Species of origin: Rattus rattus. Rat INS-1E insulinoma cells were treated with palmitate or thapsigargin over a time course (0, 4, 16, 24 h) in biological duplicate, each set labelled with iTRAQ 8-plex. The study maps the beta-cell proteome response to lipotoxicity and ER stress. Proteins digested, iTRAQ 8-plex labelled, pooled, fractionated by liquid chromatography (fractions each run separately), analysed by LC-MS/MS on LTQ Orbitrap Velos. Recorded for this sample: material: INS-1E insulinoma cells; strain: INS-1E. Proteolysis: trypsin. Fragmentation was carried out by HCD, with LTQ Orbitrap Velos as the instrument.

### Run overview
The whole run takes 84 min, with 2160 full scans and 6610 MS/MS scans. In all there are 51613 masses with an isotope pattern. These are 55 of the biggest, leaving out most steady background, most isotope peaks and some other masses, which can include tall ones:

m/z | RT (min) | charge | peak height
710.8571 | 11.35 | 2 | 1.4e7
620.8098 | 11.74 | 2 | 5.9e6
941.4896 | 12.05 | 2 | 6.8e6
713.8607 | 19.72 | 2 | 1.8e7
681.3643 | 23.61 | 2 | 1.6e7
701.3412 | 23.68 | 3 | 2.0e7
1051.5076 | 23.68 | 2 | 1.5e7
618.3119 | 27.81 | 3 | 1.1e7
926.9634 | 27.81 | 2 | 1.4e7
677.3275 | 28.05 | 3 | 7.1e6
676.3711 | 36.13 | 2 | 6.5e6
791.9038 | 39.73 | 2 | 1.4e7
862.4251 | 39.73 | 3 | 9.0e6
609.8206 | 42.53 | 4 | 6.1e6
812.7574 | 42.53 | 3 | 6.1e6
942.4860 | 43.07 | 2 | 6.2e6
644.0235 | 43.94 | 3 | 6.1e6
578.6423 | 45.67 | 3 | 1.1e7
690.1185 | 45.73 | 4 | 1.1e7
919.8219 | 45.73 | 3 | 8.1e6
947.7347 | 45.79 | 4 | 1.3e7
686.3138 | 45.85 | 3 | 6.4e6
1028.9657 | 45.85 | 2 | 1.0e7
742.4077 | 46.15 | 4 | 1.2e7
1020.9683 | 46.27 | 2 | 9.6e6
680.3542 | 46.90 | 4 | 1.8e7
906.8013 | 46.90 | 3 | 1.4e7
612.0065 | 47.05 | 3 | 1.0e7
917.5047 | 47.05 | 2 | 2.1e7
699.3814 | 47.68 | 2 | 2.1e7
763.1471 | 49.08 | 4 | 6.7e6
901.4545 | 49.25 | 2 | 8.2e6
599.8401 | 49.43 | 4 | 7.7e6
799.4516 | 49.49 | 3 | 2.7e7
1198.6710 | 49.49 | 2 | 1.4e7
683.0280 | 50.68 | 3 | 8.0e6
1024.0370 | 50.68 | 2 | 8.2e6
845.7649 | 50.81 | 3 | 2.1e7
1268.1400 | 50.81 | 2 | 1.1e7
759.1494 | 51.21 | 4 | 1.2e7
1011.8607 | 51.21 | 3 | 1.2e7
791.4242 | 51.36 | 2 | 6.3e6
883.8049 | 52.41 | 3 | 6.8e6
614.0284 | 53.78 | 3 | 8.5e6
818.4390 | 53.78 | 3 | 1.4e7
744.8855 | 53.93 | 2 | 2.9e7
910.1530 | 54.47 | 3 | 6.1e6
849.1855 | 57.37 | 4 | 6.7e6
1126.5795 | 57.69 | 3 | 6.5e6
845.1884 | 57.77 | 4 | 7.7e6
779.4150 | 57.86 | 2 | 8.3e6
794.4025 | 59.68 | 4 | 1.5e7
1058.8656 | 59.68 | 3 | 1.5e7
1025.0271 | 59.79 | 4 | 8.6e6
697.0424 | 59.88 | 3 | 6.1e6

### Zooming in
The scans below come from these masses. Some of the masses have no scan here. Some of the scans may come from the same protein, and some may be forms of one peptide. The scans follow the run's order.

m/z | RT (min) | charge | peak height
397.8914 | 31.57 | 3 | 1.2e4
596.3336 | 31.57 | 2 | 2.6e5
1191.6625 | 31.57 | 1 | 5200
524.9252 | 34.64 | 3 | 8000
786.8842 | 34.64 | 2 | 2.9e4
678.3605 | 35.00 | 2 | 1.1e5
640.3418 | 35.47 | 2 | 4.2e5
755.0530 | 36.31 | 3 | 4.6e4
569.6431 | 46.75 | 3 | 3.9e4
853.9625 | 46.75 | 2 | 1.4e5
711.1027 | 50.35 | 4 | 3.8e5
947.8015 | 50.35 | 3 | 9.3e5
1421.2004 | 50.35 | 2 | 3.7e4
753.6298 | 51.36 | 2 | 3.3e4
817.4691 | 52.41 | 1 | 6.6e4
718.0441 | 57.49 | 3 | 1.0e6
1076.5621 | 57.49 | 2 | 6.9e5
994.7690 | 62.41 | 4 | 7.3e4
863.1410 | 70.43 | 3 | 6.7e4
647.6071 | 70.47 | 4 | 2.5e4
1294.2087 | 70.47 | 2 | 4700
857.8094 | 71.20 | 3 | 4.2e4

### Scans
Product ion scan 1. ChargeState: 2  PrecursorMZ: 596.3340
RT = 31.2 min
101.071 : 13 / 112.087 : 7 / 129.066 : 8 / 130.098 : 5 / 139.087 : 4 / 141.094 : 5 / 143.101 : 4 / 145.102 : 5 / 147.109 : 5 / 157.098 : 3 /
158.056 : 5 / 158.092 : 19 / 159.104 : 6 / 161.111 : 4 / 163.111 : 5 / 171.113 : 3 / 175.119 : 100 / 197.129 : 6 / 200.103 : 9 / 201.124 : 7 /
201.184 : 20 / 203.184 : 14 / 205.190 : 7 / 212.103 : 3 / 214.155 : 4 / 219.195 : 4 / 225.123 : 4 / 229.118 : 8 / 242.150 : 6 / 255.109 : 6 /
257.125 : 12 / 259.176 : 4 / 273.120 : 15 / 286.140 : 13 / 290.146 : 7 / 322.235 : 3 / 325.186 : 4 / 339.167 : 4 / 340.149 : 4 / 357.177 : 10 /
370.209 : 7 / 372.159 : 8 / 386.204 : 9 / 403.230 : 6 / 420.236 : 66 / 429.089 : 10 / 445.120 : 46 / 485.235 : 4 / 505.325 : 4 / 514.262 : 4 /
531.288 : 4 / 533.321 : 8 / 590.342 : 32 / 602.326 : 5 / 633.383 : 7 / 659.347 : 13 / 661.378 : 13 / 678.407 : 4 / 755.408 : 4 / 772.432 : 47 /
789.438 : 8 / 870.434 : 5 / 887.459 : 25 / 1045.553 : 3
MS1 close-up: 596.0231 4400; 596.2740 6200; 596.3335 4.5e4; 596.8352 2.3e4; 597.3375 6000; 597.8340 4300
Peak identities: 175.119: y1; 290.146: y2; 403.230: y3; 531.288: y4; 602.326: y5; 659.347: y6; 772.432: y7; 420.236: b1; 533.321: b2; 590.342: b3; 661.378: b4; 789.438: b5; 158.092: y1-NH3; 273.120: y2-NH3; 386.204: y3-NH3; 514.262: y4-NH3; 755.408: y7-NH3; 505.325: a2; 633.383: a4; 129.066: internal GA; 171.113: internal LG; 200.103: internal AQ; 201.124: internal LD-CO; 214.155: internal QL-CO; 229.118: internal LD; 242.150: internal QL; 257.125: internal GAQ; 357.177: internal QLD; 370.209: internal LGAQ; 101.071: imm. Q; 112.087: imm. R-NH3
Best hit: [+304.2054]-DLGAQLDR (99%)

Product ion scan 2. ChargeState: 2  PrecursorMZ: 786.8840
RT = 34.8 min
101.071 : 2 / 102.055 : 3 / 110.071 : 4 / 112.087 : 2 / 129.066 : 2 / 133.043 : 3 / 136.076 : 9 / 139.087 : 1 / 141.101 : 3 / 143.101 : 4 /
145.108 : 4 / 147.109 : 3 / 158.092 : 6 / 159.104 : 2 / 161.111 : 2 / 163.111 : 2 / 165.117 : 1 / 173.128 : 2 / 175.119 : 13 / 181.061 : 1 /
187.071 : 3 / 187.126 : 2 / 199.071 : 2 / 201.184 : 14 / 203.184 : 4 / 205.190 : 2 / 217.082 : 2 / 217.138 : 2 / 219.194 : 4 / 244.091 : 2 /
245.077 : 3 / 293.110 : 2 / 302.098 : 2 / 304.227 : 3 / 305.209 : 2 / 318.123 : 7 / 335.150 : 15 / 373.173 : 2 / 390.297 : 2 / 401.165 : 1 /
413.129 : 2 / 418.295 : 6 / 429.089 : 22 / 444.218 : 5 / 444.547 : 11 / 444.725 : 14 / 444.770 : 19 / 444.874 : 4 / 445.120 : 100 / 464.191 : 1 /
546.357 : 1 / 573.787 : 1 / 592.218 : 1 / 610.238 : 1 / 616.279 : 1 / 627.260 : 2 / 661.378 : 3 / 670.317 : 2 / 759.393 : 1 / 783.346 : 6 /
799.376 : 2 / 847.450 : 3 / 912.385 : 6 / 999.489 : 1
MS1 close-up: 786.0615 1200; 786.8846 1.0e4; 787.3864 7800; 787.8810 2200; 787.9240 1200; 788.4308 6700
Peak identities: 175.119: y1; 335.150: y2; 464.191: y3; 627.260: y4; 783.346: y6; 912.385: y7; 418.295: b1; 546.357: b2; 661.378: b3; 847.450: b5; 158.092: y1-NH3; 318.123: y2-NH3; 610.238: y4-NH3; 390.297: a1; 302.098: internal DEG; 401.165: internal DEGV; 101.071: imm. Q; 102.055: imm. E; 112.087: imm. R-NH3; 133.043: imm. C(cam); 136.076: imm. Y; 305.209: intact tag
Best hit: [+304.2054]-LQDEGVYEC[+57.0215]R (99%)

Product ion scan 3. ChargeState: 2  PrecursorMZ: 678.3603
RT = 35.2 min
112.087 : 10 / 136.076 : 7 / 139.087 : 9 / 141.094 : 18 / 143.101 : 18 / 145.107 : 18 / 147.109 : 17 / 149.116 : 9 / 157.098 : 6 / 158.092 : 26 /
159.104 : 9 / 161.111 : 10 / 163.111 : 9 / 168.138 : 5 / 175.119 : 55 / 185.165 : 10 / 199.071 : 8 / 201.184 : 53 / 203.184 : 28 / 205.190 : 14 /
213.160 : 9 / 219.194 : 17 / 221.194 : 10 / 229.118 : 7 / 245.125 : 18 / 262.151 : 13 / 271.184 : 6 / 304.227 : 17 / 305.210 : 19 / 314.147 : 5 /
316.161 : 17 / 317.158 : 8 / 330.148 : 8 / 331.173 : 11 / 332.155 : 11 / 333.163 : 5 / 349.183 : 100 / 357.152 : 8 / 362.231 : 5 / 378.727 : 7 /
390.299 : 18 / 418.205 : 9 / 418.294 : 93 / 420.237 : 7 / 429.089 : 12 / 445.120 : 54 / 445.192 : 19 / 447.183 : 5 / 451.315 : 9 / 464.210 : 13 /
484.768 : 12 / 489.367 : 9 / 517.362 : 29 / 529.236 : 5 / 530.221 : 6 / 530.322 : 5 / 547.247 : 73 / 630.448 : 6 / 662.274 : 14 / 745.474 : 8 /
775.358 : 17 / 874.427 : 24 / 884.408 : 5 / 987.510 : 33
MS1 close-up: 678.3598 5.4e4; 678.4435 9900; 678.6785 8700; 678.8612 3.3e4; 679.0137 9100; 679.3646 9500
Peak identities: 175.119: y1; 262.151: y2; 349.183: y3; 464.210: y4; 418.294: b1; 517.362: b2; 630.448: b3; 745.474: b4; 158.092: y1-NH3; 245.125: y2-NH3; 331.173: y3-H2O; 332.155: y3-NH3; 447.183: y4-NH3; 547.247: y5-CH4SO; 662.274: y6-CH4SO; 775.358: y7-CH4SO; 874.427: y8-CH4SO; 390.299: a1; 489.367: a2; 112.087: imm. R-NH3; 305.210: intact tag; 333.163: y3-NH3 13C
Best hit: [+304.2054]-LVLDM[+15.9949]DSSR (99%)

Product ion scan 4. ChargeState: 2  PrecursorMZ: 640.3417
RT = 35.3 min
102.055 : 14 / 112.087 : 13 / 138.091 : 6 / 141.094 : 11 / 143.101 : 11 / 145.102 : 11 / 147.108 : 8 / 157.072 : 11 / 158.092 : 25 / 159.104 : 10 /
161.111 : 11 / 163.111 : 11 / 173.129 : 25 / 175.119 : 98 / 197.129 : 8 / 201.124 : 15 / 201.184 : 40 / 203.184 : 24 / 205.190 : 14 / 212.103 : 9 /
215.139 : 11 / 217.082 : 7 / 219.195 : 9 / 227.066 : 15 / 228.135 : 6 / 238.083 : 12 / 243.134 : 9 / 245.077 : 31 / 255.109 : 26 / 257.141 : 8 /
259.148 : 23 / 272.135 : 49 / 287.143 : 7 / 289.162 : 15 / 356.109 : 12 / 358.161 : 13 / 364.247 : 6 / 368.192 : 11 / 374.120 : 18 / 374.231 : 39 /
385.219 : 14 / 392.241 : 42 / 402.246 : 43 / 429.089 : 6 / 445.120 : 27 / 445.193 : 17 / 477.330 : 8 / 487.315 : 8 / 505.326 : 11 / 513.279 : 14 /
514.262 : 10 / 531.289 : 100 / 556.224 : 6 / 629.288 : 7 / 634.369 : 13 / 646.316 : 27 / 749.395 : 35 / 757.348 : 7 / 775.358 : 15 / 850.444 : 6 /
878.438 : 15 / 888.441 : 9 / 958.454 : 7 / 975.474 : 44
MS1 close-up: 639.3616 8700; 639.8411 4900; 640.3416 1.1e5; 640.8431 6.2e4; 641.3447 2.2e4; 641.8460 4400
Peak identities: 175.119: y1; 289.162: y2; 402.246: y3; 531.289: y4; 646.316: y5; 775.358: y6; 888.441: y7; 392.241: b1; 505.326: b2; 634.369: b3; 749.395: b4; 878.438: b5; 158.092: y1-NH3; 272.135: y2-NH3; 385.219: y3-NH3; 513.279: y4-H2O; 514.262: y4-NH3; 257.141: y4-H2O²⁺; 629.288: y5-NH3; 757.348: y6-H2O; 487.315: b2-H2O; 364.247: a1; 477.330: a2; 850.444: a5; 215.139: internal IE-CO; 217.082: internal ED-CO; 227.066: internal ED-H2O; 228.135: internal LN; 243.134: internal IE; 245.077: internal ED; 356.109: internal EDE-H2O; 358.161: internal IED; 374.120: internal EDE; 102.055: imm. E; 112.087: imm. R-NH3
Best hit: [+304.2054]-SIEDELNR (80%); alternatively [+304.2054]-SLEDEINR (20%)
Leucine and isoleucine cannot be told apart here.

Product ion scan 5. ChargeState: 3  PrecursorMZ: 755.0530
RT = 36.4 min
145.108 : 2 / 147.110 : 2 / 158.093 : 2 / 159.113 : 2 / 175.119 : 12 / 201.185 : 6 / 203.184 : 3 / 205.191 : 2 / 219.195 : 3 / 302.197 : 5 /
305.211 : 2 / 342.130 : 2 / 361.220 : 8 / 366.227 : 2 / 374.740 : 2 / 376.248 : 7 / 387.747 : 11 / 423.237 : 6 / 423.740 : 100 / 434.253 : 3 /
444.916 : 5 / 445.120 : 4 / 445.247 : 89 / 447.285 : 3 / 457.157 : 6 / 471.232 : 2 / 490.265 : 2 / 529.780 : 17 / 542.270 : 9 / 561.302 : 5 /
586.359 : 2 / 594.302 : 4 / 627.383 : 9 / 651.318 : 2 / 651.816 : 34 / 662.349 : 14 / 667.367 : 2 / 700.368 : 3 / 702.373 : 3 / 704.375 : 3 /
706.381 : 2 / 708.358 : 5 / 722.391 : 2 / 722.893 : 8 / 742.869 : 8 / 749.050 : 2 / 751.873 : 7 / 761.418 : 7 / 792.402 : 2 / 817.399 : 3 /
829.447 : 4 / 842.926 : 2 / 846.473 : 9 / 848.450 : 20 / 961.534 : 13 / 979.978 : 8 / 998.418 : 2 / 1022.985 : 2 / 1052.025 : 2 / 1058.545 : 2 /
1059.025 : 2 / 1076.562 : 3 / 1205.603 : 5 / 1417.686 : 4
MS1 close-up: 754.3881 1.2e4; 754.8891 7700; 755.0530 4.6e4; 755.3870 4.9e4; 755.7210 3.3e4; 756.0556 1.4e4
Peak identities: 175.119: y1; 361.220: y3; 490.265: y4; 561.302: y5; 662.349: y6; 761.418: y7; 848.450: y8; 961.534: y9; 1076.562: y10; 1205.603: y11; 1417.686: y13; 376.248: b1; 447.285: b2; 302.197: b3²⁺; 366.227: b4²⁺; 846.473: b5; 423.740: b5²⁺; 1058.545: b7; 529.780: b7²⁺; 594.302: b8²⁺; 651.816: b9²⁺; 708.358: b10²⁺; 751.873: b11²⁺; 158.093: y1-NH3; 586.359: b3-NH3; 829.447: b5-NH3; 742.869: b11-H2O²⁺; 792.402: b12-H2O²⁺; 842.926: b13-H2O²⁺; 749.050: precursor-H2O³⁺; 342.130: internal PDE; 457.157: internal DPDE; 471.232: internal ARQD; 305.211: intact tag
Best hit: [+304.2054]-AARQDPDEDISVTAESVR (99%)

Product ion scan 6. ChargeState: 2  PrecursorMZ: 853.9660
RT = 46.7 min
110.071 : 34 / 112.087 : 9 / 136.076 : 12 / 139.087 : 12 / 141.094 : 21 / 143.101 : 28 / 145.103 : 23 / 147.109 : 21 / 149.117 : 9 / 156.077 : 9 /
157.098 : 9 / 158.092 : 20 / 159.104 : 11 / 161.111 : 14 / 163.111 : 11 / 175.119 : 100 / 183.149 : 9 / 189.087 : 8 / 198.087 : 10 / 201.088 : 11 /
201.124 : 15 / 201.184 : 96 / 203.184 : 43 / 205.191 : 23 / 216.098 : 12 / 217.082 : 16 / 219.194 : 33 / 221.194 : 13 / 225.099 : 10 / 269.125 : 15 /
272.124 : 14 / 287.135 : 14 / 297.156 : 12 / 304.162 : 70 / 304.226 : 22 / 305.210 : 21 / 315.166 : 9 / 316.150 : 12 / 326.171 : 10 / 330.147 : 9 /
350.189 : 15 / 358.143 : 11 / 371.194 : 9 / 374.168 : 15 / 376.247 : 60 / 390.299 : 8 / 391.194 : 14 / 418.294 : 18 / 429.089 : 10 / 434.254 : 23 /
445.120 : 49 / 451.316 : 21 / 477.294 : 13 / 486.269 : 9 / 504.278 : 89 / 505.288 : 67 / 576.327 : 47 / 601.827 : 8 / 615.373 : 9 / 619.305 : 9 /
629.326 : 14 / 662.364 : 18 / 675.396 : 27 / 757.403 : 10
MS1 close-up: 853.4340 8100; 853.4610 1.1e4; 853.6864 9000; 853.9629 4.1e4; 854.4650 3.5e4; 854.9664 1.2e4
Peak identities: 175.119: y1; 304.162: y2; 391.194: y3; 504.278: y4; 619.305: y5; 601.827: y11²⁺; 376.247: b1; 505.288: b2; 576.327: b3; 675.396: b4; 158.092: y1-NH3; 287.135: y2-NH3; 374.168: y3-NH3; 486.269: y4-H2O; 477.294: a2; 297.156: internal VNT-H2O; 315.166: internal VNT; 316.150: internal TVD; 112.087: imm. R-NH3; 305.210: intact tag
Best hit: [+304.2054]-AEAVVNTVDISER (99%)

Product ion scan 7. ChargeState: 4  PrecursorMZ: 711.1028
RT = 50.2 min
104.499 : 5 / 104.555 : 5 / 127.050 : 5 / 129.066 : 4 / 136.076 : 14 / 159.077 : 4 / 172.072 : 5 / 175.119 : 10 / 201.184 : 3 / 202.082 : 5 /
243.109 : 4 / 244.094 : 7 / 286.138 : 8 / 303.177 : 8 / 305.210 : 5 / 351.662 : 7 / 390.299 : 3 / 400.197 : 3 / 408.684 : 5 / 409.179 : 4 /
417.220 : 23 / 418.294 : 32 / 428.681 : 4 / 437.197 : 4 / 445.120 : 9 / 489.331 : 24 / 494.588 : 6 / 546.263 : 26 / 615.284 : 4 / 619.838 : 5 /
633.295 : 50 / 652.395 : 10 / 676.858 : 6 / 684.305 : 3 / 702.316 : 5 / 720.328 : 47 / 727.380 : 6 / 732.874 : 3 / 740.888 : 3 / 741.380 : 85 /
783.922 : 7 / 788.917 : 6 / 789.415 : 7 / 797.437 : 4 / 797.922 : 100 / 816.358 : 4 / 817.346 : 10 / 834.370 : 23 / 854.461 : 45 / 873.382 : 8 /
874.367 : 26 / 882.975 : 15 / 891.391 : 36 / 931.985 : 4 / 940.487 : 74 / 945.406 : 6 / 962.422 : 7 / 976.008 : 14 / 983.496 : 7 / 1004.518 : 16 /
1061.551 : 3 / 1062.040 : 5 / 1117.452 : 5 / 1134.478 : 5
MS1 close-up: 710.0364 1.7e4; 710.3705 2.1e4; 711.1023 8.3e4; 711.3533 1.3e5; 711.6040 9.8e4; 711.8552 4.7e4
Peak identities: 175.119: y1; 303.177: y2; 417.220: y3; 546.263: y4; 633.295: y5; 720.328: y6; 834.370: y7; 891.391: y8; 962.422: y9; 1134.478: y11; 418.294: b1; 489.331: b2; 652.395: b3; 854.461: b5; 983.496: b6; 619.838: b8²⁺; 676.858: b9²⁺; 741.380: b10²⁺; 797.922: b11²⁺; 882.975: b13²⁺; 940.487: b14²⁺; 976.008: b15²⁺; 1004.518: b16²⁺; 400.197: y3-NH3; 615.284: y5-H2O; 702.316: y6-H2O; 351.662: y6-H2O²⁺; 816.358: y7-H2O; 817.346: y7-NH3; 408.684: y7-H2O²⁺; 409.179: y7-NH3²⁺; 873.382: y8-H2O; 874.367: y8-NH3; 437.197: y8-H2O²⁺; 945.406: y9-NH3; 1117.452: y11-NH3; 732.874: b10-NH3²⁺; 788.917: b11-H2O²⁺; 789.415: b11-NH3²⁺; 390.299: a1; 129.066: internal AG; 172.072: internal GN; 202.082: internal NS; 243.109: internal NQ; 244.094: internal NE; 286.138: internal LGD; 136.076: imm. Y; 305.210: intact tag
Best hit: [+304.2054]-IAYSDEVRNELLGDAGNSSENQR (99%)

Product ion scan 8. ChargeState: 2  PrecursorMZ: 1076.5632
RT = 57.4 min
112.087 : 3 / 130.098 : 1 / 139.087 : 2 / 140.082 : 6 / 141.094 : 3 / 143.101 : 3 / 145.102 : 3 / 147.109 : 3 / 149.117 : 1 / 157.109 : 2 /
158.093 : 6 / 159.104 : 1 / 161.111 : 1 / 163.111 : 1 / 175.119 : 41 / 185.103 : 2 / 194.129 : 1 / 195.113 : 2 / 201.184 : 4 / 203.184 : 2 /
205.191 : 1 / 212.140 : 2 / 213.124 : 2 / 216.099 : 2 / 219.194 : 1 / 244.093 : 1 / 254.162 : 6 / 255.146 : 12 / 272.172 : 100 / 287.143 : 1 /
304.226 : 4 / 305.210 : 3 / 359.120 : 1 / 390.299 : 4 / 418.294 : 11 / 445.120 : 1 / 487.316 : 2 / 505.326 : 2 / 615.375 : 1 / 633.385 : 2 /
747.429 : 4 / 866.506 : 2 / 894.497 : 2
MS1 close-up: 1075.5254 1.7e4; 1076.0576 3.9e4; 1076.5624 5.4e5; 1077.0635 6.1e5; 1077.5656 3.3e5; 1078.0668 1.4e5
Peak identities: 175.119: y1; 272.172: y2; 418.294: b1; 505.326: b2; 633.385: b3; 747.429: b4; 894.497: b5; 157.109: y1-H2O; 158.093: y1-NH3; 254.162: y2-H2O; 255.146: y2-NH3; 487.316: b2-H2O; 615.375: b3-H2O; 390.299: a1; 866.506: a5; 216.099: internal SQ; 244.093: internal NE; 359.120: internal NED; 112.087: imm. R-NH3; 305.210: intact tag
Best hit: [+304.2054]-ISQNFLSSINEDIDPR (90%)

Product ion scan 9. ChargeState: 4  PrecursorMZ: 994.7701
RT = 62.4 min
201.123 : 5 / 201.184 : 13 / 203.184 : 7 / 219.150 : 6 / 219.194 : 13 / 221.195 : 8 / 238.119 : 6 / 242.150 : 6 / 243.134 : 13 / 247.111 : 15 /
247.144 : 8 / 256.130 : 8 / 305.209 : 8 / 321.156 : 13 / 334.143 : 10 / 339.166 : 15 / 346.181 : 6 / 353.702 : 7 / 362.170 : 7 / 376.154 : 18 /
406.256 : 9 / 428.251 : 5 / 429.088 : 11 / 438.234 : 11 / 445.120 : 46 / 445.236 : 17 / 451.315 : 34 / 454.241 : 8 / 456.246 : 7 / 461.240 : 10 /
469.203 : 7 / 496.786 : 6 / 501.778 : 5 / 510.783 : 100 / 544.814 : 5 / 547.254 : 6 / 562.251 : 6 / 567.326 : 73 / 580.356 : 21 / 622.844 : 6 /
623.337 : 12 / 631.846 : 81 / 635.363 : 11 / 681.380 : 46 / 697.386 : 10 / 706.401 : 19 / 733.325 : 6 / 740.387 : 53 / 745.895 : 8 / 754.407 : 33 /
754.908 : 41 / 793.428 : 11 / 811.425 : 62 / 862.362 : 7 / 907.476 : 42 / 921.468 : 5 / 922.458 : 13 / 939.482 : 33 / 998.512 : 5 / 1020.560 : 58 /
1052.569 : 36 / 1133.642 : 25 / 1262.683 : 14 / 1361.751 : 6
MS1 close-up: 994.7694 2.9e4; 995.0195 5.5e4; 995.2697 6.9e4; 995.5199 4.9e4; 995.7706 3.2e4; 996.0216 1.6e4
Peak identities: 451.315: y1; 580.356: y2; 740.387: y3; 811.425: y4; 939.482: y5; 1052.569: y6; 754.407: y11²⁺; 406.256: b1; 635.363: b4; 706.401: b5; 793.428: b6; 907.476: b7; 1020.560: b8; 1133.642: b9; 1262.683: b10; 1361.751: b11; 921.468: y5-H2O; 922.458: y5-NH3; 461.240: y5-H2O²⁺; 745.895: y11-NH3²⁺; 201.123: internal TV; 219.150: internal VF-CO; 238.119: internal PGT-H2O; 242.150: internal LQ; 243.134: internal IE; 247.111: internal VM[+15.9949]; 247.144: internal VF; 256.130: internal PGT; 334.143: internal SVM[+15.9949]; 346.181: internal VM[+15.9949]V; 362.170: internal FVD; 376.154: internal M[+15.9949]VE; 428.251: internal SNLI; 456.246: internal PGTTV; 305.209: intact tag; 754.908: y11²⁺ 13C
Best hit: [+304.2054]-TGTAASNLIEVFVDGQSVM[+15.9949]VEPGTTVLQAC[+57.0215]EK[+304.2054] (65%); alternatively [+304.2054]-TGTAASNLIEVFVDGQSVMVEP[+15.9949]GTTVLQAC[+57.0215]EK[+304.2054] (30%)
Same sequence; the site is what is uncertain.

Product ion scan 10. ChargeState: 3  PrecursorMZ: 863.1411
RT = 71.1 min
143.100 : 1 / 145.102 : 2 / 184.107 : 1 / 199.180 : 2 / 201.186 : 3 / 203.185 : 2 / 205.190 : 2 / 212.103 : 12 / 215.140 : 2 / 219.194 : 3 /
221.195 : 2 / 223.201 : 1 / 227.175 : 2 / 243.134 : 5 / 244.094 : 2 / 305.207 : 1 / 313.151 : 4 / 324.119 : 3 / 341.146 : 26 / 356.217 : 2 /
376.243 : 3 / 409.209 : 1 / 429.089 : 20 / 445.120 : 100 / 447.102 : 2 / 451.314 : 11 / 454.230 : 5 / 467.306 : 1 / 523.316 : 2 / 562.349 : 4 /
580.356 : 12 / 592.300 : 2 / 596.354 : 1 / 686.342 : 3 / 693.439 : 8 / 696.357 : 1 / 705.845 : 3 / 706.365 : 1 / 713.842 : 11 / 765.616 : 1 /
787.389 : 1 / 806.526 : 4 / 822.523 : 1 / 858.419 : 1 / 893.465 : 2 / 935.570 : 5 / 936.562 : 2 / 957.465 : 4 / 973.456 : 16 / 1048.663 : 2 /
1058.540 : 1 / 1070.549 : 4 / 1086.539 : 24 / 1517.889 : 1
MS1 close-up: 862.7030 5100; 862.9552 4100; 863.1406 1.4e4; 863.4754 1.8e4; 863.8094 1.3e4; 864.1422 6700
Peak identities: 451.314: y1; 580.356: y2; 693.439: y3; 806.526: y4; 935.570: y5; 1048.663: y6; 376.243: b1; 523.316: b2; 686.342: b3; 787.389: b4; 858.419: b5; 973.456: b6; 1086.539: b7; 562.349: y2-H2O; 1058.540: a7; 341.146: internal PNE; 356.217: internal ELI; 454.230: internal LPNE; 696.357: internal PNELIE; 305.207: intact tag; 936.562: y5 13C
Best hit: [+304.2054]-AFM[+31.9898]TADLPNELIELLEK[+304.2054] (90%)

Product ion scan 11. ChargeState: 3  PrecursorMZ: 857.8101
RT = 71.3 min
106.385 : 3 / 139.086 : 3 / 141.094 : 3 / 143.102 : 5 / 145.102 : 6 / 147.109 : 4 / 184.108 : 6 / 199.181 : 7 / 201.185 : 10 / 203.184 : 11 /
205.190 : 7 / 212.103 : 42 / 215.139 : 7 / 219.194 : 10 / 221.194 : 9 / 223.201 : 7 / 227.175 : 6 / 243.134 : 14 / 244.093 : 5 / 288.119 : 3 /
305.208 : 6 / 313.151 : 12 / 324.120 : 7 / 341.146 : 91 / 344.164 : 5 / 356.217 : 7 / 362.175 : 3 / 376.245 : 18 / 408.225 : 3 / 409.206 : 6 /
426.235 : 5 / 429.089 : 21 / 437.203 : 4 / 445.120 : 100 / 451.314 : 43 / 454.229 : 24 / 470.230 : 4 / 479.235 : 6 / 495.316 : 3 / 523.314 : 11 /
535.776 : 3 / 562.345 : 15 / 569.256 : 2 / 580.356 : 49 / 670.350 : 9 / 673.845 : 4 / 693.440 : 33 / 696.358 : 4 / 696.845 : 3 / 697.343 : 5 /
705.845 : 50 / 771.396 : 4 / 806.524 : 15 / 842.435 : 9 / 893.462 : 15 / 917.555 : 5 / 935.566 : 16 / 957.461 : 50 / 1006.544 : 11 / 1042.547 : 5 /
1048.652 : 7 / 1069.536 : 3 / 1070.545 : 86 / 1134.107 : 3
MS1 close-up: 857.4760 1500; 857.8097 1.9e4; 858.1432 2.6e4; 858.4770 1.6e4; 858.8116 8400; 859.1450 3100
Relative to scan 10, the neutral mass is about 15.99 Da lighter. The peaks in common include scan 10's b1, b2, y1, y2, y3, y4, y5 and y6. Shifted by that mass: that scan's b3 to 670.350, b4 to 771.396, b5 to 842.435, b6 to 957.461, b7 to 1070.545.
Peak identities: 451.314: y1; 580.356: y2; 693.440: y3; 806.524: y4; 935.566: y5; 1048.652: y6; 376.245: b1; 523.314: b2; 670.350: b3; 771.396: b4; 842.435: b5; 957.461: b6; 1070.545: b7; 562.345: y2-H2O; 917.555: y5-H2O; 893.462: b6-CH4SO; 1006.544: b7-CH4SO; 495.316: a2; 1042.547: a7; 288.119: internal TAD; 341.146: internal PNE; 356.217: internal ELI; 454.229: internal LPNE; 696.358: internal PNELIE; 305.208: intact tag
Best hit: [+304.2054]-AFM[+15.9949]TADLPNELIELLEK[+304.2054] (99%)

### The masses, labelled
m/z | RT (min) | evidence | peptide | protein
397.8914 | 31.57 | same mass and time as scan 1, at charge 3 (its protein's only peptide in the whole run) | [+304.2054]-DLGAQLDR | Acap2 (rests on one peptide)
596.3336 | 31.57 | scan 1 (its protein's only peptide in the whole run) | [+304.2054]-DLGAQLDR | Acap2 (rests on one peptide)
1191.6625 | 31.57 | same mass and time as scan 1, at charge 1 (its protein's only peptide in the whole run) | [+304.2054]-DLGAQLDR | Acap2 (rests on one peptide)
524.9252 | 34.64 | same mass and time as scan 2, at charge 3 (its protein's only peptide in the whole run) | [+304.2054]-LQDEGVYEC[+57.0215]R | Vstm2b (rests on one peptide)
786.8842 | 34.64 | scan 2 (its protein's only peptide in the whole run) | [+304.2054]-LQDEGVYEC[+57.0215]R | Vstm2b (rests on one peptide)
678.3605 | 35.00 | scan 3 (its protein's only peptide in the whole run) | [+304.2054]-LVLDM[+15.9949]DSSR | Arhgap44 (rests on one peptide)
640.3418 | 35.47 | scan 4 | [+304.2054]-SIEDELNR (I or L uncertain) | Npc1
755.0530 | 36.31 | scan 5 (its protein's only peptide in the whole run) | [+304.2054]-AARQDPDEDISVTAESVR | Map3k11 (rests on one peptide)
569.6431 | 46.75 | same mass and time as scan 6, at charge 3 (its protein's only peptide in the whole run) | [+304.2054]-AEAVVNTVDISER | Ftsj3 (rests on one peptide)
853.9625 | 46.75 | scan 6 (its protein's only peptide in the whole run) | [+304.2054]-AEAVVNTVDISER | Ftsj3 (rests on one peptide)
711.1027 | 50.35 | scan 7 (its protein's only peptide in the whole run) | [+304.2054]-IAYSDEVRNELLGDAGNSSENQR | Vti1a (or a close relative) (rests on one peptide)
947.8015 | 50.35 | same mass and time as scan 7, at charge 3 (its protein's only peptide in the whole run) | [+304.2054]-IAYSDEVRNELLGDAGNSSENQR | Vti1a (or a close relative) (rests on one peptide)
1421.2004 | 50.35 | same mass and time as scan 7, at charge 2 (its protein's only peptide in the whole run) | [+304.2054]-IAYSDEVRNELLGDAGNSSENQR | Vti1a (or a close relative) (rests on one peptide)
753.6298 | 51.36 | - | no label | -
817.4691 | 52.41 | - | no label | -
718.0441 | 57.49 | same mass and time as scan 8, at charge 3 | [+304.2054]-ISQNFLSSINEDIDPR | Abr
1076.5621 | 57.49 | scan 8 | [+304.2054]-ISQNFLSSINEDIDPR | Abr
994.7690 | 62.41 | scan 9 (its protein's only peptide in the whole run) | [+304.2054]-TGTAASNLIEVFVDGQSVM[+15.9949]VEPGTTVLQAC[+57.0215]EK[+304.2054] (site uncertain) | Ndufs1 (rests on one peptide)
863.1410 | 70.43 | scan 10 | [+304.2054]-AFM[+31.9898]TADLPNELIELLEK[+304.2054] | Cltc
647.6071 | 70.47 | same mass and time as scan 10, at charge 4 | [+304.2054]-AFM[+31.9898]TADLPNELIELLEK[+304.2054] | Cltc
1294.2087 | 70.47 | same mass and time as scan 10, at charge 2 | [+304.2054]-AFM[+31.9898]TADLPNELIELLEK[+304.2054] | Cltc
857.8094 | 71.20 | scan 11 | [+304.2054]-AFM[+15.9949]TADLPNELIELLEK[+304.2054] | Cltc